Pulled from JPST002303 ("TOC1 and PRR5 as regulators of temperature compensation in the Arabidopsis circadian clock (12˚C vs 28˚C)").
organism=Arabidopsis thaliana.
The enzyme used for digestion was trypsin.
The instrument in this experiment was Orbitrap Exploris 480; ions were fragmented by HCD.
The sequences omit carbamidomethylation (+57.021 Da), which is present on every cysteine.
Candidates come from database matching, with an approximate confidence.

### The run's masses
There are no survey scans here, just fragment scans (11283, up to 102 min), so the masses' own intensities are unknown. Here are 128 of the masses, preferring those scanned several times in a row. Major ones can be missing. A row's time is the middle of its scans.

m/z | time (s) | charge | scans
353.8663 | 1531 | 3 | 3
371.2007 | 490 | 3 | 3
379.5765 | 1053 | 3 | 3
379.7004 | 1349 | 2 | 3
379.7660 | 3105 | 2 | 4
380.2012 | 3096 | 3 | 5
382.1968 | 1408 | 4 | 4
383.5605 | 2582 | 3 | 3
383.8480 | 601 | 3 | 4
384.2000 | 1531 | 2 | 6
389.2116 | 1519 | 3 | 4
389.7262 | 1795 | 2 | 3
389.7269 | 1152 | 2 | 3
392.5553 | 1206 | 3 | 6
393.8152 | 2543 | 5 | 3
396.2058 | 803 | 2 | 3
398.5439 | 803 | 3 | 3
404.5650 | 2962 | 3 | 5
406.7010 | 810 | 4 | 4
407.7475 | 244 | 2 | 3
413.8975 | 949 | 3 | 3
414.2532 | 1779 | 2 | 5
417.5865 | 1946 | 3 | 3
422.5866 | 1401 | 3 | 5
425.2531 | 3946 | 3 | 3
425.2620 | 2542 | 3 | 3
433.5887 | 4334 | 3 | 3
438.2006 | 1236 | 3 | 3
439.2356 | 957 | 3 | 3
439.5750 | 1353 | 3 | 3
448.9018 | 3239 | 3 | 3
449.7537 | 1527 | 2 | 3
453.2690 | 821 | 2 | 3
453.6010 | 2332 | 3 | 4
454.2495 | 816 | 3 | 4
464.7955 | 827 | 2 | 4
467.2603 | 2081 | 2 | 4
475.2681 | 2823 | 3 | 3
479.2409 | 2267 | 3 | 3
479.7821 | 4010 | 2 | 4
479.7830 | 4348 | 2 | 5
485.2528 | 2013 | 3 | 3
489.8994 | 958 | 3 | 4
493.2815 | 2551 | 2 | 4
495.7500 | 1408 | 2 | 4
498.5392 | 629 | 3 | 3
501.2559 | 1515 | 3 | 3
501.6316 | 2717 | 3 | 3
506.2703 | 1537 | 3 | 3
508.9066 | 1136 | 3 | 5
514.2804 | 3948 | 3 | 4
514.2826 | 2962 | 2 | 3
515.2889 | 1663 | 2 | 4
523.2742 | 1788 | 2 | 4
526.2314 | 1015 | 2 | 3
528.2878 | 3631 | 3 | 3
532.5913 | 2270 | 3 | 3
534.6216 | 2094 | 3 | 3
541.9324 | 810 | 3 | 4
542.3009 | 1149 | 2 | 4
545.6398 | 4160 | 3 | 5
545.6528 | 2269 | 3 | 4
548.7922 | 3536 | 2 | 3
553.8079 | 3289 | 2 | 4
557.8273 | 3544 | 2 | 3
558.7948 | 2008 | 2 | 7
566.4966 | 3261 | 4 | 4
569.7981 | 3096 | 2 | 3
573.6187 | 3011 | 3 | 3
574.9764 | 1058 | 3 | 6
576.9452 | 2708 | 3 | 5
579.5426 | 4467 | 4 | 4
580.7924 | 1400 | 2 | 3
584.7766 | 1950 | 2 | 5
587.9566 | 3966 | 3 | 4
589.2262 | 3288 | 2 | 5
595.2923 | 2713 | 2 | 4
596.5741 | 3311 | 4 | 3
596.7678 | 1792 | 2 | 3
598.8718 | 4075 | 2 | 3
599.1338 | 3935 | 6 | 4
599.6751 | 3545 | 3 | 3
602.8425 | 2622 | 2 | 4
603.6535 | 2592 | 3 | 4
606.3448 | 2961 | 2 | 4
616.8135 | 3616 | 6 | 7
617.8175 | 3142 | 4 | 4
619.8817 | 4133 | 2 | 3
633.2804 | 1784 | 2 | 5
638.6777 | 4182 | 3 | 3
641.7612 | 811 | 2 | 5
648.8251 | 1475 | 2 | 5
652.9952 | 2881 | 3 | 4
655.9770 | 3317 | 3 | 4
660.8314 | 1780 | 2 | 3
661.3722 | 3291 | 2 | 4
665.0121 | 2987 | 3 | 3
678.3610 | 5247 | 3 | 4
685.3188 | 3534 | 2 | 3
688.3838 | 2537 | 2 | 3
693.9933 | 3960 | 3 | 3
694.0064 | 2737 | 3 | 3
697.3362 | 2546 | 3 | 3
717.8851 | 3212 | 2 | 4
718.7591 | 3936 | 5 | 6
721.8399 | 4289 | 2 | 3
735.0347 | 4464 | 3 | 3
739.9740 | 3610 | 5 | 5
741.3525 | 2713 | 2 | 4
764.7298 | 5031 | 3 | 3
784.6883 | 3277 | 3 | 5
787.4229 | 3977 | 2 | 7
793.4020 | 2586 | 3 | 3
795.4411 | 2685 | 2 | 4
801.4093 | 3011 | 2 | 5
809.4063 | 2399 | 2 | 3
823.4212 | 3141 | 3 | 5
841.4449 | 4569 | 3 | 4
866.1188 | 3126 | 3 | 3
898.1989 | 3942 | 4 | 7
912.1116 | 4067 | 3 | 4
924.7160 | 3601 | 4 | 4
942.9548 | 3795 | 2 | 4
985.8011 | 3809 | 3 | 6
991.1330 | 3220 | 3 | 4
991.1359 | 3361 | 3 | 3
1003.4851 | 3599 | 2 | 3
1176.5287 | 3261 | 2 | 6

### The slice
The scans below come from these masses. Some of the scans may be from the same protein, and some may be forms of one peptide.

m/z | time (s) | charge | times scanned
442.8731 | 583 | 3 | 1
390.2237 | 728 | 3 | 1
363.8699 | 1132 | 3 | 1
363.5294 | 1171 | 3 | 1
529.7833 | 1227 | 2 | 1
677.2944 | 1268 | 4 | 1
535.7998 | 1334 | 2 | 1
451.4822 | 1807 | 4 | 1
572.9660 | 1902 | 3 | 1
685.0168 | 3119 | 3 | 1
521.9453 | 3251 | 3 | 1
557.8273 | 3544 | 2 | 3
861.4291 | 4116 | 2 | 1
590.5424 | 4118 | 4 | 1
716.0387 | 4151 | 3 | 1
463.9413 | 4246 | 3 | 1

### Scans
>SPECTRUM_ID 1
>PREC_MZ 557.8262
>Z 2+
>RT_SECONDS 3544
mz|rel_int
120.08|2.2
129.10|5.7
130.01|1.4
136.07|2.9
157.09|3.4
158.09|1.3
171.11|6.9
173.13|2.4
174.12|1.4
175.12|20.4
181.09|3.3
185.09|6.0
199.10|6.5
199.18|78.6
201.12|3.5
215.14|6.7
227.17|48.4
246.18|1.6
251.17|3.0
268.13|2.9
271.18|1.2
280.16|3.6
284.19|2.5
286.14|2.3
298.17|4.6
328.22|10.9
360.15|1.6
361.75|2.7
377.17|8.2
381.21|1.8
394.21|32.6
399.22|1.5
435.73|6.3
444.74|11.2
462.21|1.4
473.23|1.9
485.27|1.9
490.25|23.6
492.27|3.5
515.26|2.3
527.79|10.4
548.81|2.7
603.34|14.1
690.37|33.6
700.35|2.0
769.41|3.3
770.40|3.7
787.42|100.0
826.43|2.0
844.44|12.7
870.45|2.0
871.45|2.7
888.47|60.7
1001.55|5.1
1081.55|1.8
Marked peaks: PS-CO internal at 157.09; y(1)-NH3 at 158.09; TP-CO internal at 171.11; SI-CO internal at 173.13; y(1) at 175.12; TP-H2O internal at 181.09; PS internal at 185.09; TP internal at 199.10; a(2) at 199.18; SI internal at 201.12; IT internal at 215.14; b(2) at 227.17; TPS-H2O internal at 268.13; PSI-H2O internal at 280.16; TPS internal at 286.14; PSI internal at 298.17; b(3) at 328.22; y(3) at 377.17; y(7)++ at 394.21; ITPS internal at 399.22; y(8)-H2O++ at 435.73; y(8)++ at 444.74; y(4)-NH3 at 473.23; y(4) at 490.25; y(9)-H2O++ at 492.27; p-H2O++ at 548.81; y(5) at 603.34; y(6) at 690.37; y(7)-H2O at 769.41; y(7)-NH3 at 770.40; y(7) at 787.42; y(8)-H2O at 870.45; y(8) at 888.47; y(9) at 1001.55
Possible peptides: {"LITPSILSDR": "near certain"}
Source protein: Small ribosomal subunit protein eS25w (RPS25E, Q9T029) (or a close relative)

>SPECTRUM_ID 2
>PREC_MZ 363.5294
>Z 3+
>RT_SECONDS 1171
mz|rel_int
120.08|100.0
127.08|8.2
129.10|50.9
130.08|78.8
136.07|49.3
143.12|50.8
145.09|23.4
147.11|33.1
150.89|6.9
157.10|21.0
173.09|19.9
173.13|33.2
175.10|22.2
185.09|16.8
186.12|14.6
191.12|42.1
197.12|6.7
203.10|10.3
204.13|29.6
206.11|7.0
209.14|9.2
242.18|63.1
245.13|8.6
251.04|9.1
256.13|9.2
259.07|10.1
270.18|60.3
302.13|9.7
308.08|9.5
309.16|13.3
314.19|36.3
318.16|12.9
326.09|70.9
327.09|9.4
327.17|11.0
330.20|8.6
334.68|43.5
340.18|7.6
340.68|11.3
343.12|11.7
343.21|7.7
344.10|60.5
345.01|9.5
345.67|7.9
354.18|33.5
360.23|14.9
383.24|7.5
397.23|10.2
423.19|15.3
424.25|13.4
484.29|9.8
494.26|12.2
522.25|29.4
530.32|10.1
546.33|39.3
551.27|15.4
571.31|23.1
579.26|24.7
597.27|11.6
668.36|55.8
Marked peaks: immonium F at 120.08; y(1)-H2O at 129.10; y(1)-NH3 at 130.08; y(1) at 147.11; a(2) at 175.10; b(2)-H2O at 185.09; b(2) at 203.10; b(3)-H2O at 256.13; y(6)++ at 334.68; y(3) at 383.24; PSTH internal at 423.19; y(9)++ at 494.26; y(5) at 571.31; y(6) at 668.36
Possible peptides: {"TTAFPSTHVK": "near certain"}
Source protein: non-specific serine/threonine protein kinase (PPK2, Q9FK52)

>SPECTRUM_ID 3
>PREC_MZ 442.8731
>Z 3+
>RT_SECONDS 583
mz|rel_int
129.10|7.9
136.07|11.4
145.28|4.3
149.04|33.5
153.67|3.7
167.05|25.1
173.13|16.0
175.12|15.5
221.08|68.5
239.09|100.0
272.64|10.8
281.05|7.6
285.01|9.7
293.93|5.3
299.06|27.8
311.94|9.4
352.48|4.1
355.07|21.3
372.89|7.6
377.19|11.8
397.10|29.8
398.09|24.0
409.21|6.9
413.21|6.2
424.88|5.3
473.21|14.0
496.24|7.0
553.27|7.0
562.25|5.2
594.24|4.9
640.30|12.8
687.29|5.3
Marked peaks: y(1) at 175.12; y(3) at 409.21; b(4) at 473.21; y(4) at 496.24; y(5) at 553.27; y(6) at 640.30; b(6) at 687.29
Possible peptides: {"SDRNVDSGSSFR": "very likely"}
Source protein: DEAD-box ATP-dependent RNA helicase 26 (RH26, Q9FNM7)

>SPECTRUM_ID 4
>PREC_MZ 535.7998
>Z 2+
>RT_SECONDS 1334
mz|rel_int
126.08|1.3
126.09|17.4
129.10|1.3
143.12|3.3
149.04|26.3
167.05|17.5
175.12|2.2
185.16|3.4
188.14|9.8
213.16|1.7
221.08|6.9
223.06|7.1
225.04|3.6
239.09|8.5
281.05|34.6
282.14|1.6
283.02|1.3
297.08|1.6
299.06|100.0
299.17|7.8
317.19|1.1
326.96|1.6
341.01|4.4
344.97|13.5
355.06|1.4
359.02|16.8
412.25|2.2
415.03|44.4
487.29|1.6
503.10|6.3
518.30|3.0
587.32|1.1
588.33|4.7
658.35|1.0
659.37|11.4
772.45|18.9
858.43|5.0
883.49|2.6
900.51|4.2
Marked peaks: y(1) at 175.12; a(2) at 185.16; b(2) at 213.16; y(3) at 317.19; y(6) at 587.32; y(7) at 658.35; y(9) at 858.43
Possible peptides: {"IVAEAAQAAAR": "very likely"}
Source protein: Nodulin-related protein 1 (NRP1, Q9ZQ80)

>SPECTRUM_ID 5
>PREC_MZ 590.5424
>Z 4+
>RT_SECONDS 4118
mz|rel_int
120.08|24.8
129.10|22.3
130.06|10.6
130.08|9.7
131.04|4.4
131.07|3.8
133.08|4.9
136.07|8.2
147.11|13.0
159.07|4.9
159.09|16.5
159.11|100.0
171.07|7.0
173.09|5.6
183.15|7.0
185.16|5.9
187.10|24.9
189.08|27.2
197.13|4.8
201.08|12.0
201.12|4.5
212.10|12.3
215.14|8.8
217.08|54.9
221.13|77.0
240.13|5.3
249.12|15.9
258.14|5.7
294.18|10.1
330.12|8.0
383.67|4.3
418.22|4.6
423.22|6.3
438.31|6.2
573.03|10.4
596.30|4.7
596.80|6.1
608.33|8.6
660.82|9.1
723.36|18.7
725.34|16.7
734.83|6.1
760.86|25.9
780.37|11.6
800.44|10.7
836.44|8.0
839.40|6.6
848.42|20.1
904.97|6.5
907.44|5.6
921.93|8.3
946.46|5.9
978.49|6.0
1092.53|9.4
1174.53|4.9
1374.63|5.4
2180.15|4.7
Marked peaks: nothing assigned
Possible peptides: not identified

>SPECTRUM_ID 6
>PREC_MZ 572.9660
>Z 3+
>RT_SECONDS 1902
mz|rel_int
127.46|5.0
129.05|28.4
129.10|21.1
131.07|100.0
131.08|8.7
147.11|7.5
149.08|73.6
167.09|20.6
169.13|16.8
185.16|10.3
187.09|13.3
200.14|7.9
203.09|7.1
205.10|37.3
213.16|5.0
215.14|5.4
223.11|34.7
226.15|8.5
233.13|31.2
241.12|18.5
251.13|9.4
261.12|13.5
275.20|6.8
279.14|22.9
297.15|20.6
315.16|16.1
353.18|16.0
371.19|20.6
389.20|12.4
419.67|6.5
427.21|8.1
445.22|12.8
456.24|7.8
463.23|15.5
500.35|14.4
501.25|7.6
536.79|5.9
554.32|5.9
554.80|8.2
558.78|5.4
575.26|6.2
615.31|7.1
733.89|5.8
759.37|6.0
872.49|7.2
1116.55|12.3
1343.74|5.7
Marked peaks: y(1)-H2O at 129.10; y(1) at 147.11; a(2) at 233.13; b(2) at 261.12; y(2) at 275.20; y(4) at 500.35; y(9)++ at 558.78; y(10)++ at 615.31; y(7) at 872.49; y(9) at 1116.55
Possible peptides: {"M[Oxidation]LLNLDEDEQPKKK": "very likely"}
Source protein: non-specific serine/threonine protein kinase (PPK2, Q9FK52)

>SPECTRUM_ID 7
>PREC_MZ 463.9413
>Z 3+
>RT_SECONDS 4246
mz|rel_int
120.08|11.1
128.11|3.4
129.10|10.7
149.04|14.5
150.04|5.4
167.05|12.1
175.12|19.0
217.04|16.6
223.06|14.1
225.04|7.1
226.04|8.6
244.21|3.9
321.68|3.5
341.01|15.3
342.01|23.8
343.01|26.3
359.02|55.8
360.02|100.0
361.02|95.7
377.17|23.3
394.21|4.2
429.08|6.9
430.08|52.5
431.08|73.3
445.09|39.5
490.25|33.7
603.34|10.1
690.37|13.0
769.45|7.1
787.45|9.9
Compared with scan 1, the neutral mass is about 275.16 Da heavier. The peaks in common include scan 1's y(1), y(3), y(4), y(5), y(6) and y(7)++.
Marked peaks: immonium F at 120.08; y(1) at 175.12; y(3) at 377.17; y(7)++ at 394.21; y(4) at 490.25; y(5) at 603.34; y(6) at 690.37; b(7)-H2O at 769.45; b(7) at 787.45
Possible peptides: {"FKLITPSILSDR": "very likely"}
Source protein: Small ribosomal subunit protein eS25w (RPS25E, Q9T029) (or a close relative)

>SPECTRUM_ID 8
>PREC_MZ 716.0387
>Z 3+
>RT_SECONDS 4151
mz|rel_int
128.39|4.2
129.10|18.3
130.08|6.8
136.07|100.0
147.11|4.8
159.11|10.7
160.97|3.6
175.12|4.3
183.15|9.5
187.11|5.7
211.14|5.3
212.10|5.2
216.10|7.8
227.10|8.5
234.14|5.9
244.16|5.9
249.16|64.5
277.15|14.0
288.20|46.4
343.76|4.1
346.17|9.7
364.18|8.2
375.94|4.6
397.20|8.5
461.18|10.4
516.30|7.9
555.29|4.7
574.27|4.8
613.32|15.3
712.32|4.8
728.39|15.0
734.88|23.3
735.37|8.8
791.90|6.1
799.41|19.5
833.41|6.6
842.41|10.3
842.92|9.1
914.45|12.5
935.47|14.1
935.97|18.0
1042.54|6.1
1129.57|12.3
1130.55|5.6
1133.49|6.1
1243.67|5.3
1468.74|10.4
Marked peaks: immonium Y at 136.07; SV-CO internal at 159.11; y(1) at 175.12; SV internal at 187.11; NP internal at 212.10; TN internal at 216.10; PE internal at 227.10; a(2) at 249.16; b(2) at 277.15; y(2) at 288.20; b(3)-H2O at 346.17; b(3) at 364.18; APDL internal at 397.20; y(4) at 516.30; y(5)-H2O at 613.32; y(6) at 728.39; y(13)++ at 734.88; y(14)++ at 791.90; y(7) at 799.41; y(15)-H2O++ at 833.41; y(8) at 914.45; y(17)++ at 935.47; y(17)++ M+1 at 935.97; y(9) at 1042.54; y(10) at 1129.57; y(13) at 1468.74
Possible peptides: {"YLSVTNPELSKDAPDLDIR": "near certain"}
Source protein: Heat shock protein 90-6, mitochondrial (HSP90-6, F4JFN3)

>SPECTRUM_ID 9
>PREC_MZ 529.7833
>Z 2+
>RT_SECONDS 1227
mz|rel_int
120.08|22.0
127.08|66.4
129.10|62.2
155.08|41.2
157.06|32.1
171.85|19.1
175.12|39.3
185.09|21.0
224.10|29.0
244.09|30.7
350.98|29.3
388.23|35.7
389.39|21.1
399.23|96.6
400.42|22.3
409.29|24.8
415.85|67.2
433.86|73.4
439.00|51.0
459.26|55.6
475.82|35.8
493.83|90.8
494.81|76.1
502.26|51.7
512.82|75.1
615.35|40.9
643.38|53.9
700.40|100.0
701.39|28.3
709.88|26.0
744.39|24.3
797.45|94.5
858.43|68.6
Marked peaks: b(2)-H2O at 157.06; y(1) at 175.12; b(3)-H2O at 244.09; y(4) at 388.23; y(9)++ at 399.23; y(5) at 459.26; y(7) at 643.38; y(8) at 700.40; y(9) at 797.45
Possible peptides: {"SSSPGLAAAAAR": "near certain"}
Source protein: RING-type domain-containing protein (AN1_LOCUS7867, A0A654EU98)

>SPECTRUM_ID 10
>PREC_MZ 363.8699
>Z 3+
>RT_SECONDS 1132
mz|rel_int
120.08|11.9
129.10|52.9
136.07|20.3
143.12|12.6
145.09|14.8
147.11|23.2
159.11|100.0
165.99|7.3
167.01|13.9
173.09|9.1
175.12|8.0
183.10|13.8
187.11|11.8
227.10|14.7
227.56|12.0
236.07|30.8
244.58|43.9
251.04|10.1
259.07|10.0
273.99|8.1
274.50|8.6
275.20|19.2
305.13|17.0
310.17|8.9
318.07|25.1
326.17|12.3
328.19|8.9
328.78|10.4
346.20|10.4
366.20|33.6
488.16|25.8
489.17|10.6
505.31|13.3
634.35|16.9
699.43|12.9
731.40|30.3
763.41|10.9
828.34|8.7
Marked peaks: y(1)-H2O at 129.10; y(1) at 147.11; a(2) at 159.11; b(2) at 187.11; y(2) at 275.20; PEV internal at 326.17; y(6)++ at 366.20; y(4) at 505.31; y(5) at 634.35; y(6) at 731.40
Possible peptides: {"SVATPEVMKK": "very likely"}
Source protein: Glycosyl hydrolase family protein (BGLC1, A0A1P8BG25)

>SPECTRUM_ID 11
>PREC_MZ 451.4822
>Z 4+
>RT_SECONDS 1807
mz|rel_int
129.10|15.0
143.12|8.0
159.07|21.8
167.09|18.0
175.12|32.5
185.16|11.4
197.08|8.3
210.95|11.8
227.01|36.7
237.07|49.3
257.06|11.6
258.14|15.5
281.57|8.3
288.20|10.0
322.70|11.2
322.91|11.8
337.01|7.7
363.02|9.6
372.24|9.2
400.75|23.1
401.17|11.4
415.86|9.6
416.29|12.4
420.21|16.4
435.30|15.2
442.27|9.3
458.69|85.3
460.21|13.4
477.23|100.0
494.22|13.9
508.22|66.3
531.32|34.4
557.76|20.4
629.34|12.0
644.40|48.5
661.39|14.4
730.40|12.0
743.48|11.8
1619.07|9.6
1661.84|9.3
Marked peaks: y(1) at 175.12; b(7)++ at 401.17; y(4) at 420.21; b(8)++ at 458.69; y(5)-NH3 at 460.21; y(5) at 477.23; b(9)++ at 508.22; b(10)++ at 557.76
Possible peptides: {"M[Oxidation]DKSSVHDVVLVGGSTR": "very likely"}
Source protein: Heat shock 70 kDa protein 4 (HSP70-4, Q9LHA8)

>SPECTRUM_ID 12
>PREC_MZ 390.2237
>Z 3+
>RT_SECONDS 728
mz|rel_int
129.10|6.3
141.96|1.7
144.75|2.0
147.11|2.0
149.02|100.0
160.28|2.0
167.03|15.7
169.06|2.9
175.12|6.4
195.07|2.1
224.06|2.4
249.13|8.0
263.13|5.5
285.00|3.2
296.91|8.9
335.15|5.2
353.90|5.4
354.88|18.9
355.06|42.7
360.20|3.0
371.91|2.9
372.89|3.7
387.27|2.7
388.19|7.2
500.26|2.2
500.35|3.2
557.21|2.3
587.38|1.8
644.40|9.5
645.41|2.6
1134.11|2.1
Marked peaks: y(1) at 175.12; b(5)++ at 263.13; b(7)++ at 335.15; a(4) at 360.20; y(3) at 387.27; b(4) at 388.19; y(4) at 500.35; y(5) at 587.38; y(6) at 644.40
Possible peptides: {"RGSSHGSLLVR": "very likely"}
Source protein: Serine/arginine-rich SC35-like splicing factor SCL30 (SCL30, Q8L3X8)

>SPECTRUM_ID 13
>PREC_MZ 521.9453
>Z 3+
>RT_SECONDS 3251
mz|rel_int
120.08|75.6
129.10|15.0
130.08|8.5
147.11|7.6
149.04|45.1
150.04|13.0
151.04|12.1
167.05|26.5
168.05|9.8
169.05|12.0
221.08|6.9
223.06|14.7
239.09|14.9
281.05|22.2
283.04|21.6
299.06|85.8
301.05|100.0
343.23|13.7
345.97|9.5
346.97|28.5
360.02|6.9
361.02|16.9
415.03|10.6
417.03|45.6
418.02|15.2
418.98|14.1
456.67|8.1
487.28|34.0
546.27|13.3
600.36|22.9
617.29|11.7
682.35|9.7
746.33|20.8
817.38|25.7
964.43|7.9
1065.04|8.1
Marked peaks: immonium F at 120.08; y(1)-H2O at 129.10; y(1)-NH3 at 130.08; y(1) at 147.11; y(3) at 343.23; y(5) at 487.28; b(4) at 546.27; y(6) at 600.36; b(5) at 617.29; b(6) at 746.33; b(7) at 817.38; b(8) at 964.43
Possible peptides: {"M[Oxidation]REIAEAFLGSPVK": "very likely"}
Source protein: Heat shock 70 kDa protein 4 (HSP70-4, Q9LHA8)

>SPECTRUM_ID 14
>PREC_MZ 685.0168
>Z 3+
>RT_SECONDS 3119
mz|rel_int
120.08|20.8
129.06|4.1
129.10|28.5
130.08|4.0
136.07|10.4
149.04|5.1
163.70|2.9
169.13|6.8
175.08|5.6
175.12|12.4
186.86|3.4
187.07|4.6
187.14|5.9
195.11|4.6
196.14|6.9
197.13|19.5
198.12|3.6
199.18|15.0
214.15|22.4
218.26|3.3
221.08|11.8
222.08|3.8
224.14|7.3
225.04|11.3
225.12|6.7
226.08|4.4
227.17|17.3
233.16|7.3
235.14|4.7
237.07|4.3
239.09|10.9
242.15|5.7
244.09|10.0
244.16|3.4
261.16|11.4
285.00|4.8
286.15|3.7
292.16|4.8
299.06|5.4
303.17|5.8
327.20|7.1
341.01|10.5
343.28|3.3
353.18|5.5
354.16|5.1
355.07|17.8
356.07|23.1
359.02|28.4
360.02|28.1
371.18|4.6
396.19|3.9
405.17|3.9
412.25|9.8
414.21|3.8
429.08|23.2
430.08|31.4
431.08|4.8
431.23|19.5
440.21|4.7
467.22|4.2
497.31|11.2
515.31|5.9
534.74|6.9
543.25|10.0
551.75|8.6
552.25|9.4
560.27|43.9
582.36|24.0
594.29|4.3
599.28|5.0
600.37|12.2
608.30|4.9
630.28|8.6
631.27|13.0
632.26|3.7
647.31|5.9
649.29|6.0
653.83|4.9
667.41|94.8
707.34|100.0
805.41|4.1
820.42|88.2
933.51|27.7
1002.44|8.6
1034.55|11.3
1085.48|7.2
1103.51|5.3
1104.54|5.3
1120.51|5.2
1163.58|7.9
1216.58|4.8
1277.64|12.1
Marked peaks: immonium F at 120.08; immonium Y at 136.07; y(1) at 175.12; IL-CO internal at 199.18; a(2) at 214.15; b(2)-H2O at 224.14; b(2)-NH3 at 225.12; EN-H2O internal at 226.08; IL internal at 227.17; LF-CO internal at 233.16; b(2) at 242.15; EN internal at 244.09; LF internal at 261.16; y(2)-NH3 at 286.15; YK internal at 292.16; y(2) at 303.17; b(3)-H2O at 353.18; b(3)-NH3 at 354.16; b(3) at 371.18; FEQ internal at 405.17; y(3)-NH3 at 414.21; y(3) at 431.23; b(4)-H2O at 467.22; y(4)-NH3 at 543.25; b(9)-H2O++ at 551.75; b(9)-NH3++ at 552.25; y(4) at 560.27; b(10)-H2O++ at 608.30; b(5)-H2O at 630.28; y(5) at 707.34; y(6) at 820.42; y(7) at 933.51; b(8)-NH3 at 1002.44; y(8) at 1034.55; b(9) at 1120.51; y(9) at 1163.58; b(10)-NH3 at 1216.58; y(10) at 1277.64
Possible peptides: {"QLENYKNETILFEQQR": "near certain"}
Source protein: ATP synthase subunit b, chloroplastic (atpF, P56759)

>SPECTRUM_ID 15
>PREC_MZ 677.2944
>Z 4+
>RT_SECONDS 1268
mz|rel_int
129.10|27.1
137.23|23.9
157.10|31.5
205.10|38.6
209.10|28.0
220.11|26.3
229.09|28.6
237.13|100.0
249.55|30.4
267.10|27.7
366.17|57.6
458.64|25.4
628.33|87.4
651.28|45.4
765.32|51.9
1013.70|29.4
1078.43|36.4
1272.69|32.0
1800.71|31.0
Marked peaks: b(2) at 237.13; y(2)-H2O at 267.10; b(3) at 366.17; b(12)++ at 651.28; b(14)++ at 765.32; y(9) at 1078.43
Possible peptides: {"VHEPGSHNQEEGIDVNNANNHEHE": "toss-up"}
Source protein: B-box zinc finger protein 18 (BBX18, Q9SJU5), if the peptide is right

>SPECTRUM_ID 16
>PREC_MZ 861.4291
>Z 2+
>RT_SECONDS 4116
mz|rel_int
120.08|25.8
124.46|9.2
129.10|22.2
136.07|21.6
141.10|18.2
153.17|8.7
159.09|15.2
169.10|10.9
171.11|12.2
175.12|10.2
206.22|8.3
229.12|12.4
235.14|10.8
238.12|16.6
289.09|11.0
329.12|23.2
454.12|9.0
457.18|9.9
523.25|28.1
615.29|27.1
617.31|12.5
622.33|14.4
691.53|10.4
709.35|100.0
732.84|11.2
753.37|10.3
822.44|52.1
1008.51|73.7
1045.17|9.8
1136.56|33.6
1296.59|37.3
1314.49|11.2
Marked peaks: immonium Y at 136.07; PA-CO internal at 141.10; immonium W at 159.09; PA internal at 169.10; b(2) at 171.11; y(1) at 175.12; y(2)-NH3 at 229.12; CQ internal at 289.09; PAC internal at 329.12; PACQ internal at 457.18; y(4) at 523.25; y(5) at 622.33; y(6) at 709.35; y(12)++ at 732.84; y(7) at 822.44; y(8) at 1008.51; y(9) at 1136.56; y(10) at 1296.59
Possible peptides: {"IGSPACQWISVYNAR": "near certain"}
Source protein: non-specific serine/threonine protein kinase (PPK2, Q9FK52)

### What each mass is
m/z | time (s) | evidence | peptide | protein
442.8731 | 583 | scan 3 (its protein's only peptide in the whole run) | SDRNVDSGSSFR | RH26 (rests on one peptide)
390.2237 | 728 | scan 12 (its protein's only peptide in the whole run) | RGSSHGSLLVR | SCL30 (rests on one peptide)
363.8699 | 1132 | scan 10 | SVATPEVMKK | BGLC1
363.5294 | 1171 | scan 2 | TTAFPSTHVK | PPK2
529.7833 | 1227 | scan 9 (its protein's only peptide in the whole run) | SSSPGLAAAAAR | RING-type domain-containing protein (A0A654EU98) (rests on one peptide)
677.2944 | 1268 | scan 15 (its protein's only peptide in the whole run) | VHEPGSHNQEEGIDVNNANNHEHE (uncertain) | BBX18, if the peptide is right (rests on one peptide)
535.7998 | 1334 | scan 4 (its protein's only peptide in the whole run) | IVAEAAQAAAR | NRP1 (rests on one peptide)
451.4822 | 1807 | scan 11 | M[Oxidation]DKSSVHDVVLVGGSTR | HSP70-4
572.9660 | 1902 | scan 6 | M[Oxidation]LLNLDEDEQPKKK | PPK2
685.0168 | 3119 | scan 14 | QLENYKNETILFEQQR | atpF
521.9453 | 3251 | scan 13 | M[Oxidation]REIAEAFLGSPVK | HSP70-4
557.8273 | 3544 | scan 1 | LITPSILSDR | RPS25E (or a close relative)
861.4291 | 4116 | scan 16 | IGSPACQWISVYNAR | PPK2
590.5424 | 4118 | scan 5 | unassigned | -
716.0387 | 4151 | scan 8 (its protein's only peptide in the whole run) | YLSVTNPELSKDAPDLDIR | HSP90-6 (rests on one peptide)
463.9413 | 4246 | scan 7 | FKLITPSILSDR | RPS25E (or a close relative)

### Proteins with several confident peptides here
- Scans 1 and 7: 2 peptides of Small ribosomal subunit protein eS25w (RPS25E, Q9T029). These scans cover residues 58-69 of its 108 residues. Each could also come from a close relative.
- Scans 2, 6 and 16: 3 peptides of non-specific serine/threonine protein kinase (PPK2, Q9FK52). These scans cover residues 432-445, 448-462 and 663-672 of its 691 residues.
- Scans 11 and 13: 2 peptides of Heat shock 70 kDa protein 4 (HSP70-4, Q9LHA8). These scans cover residues 131-144 and 332-348 of its 650 residues.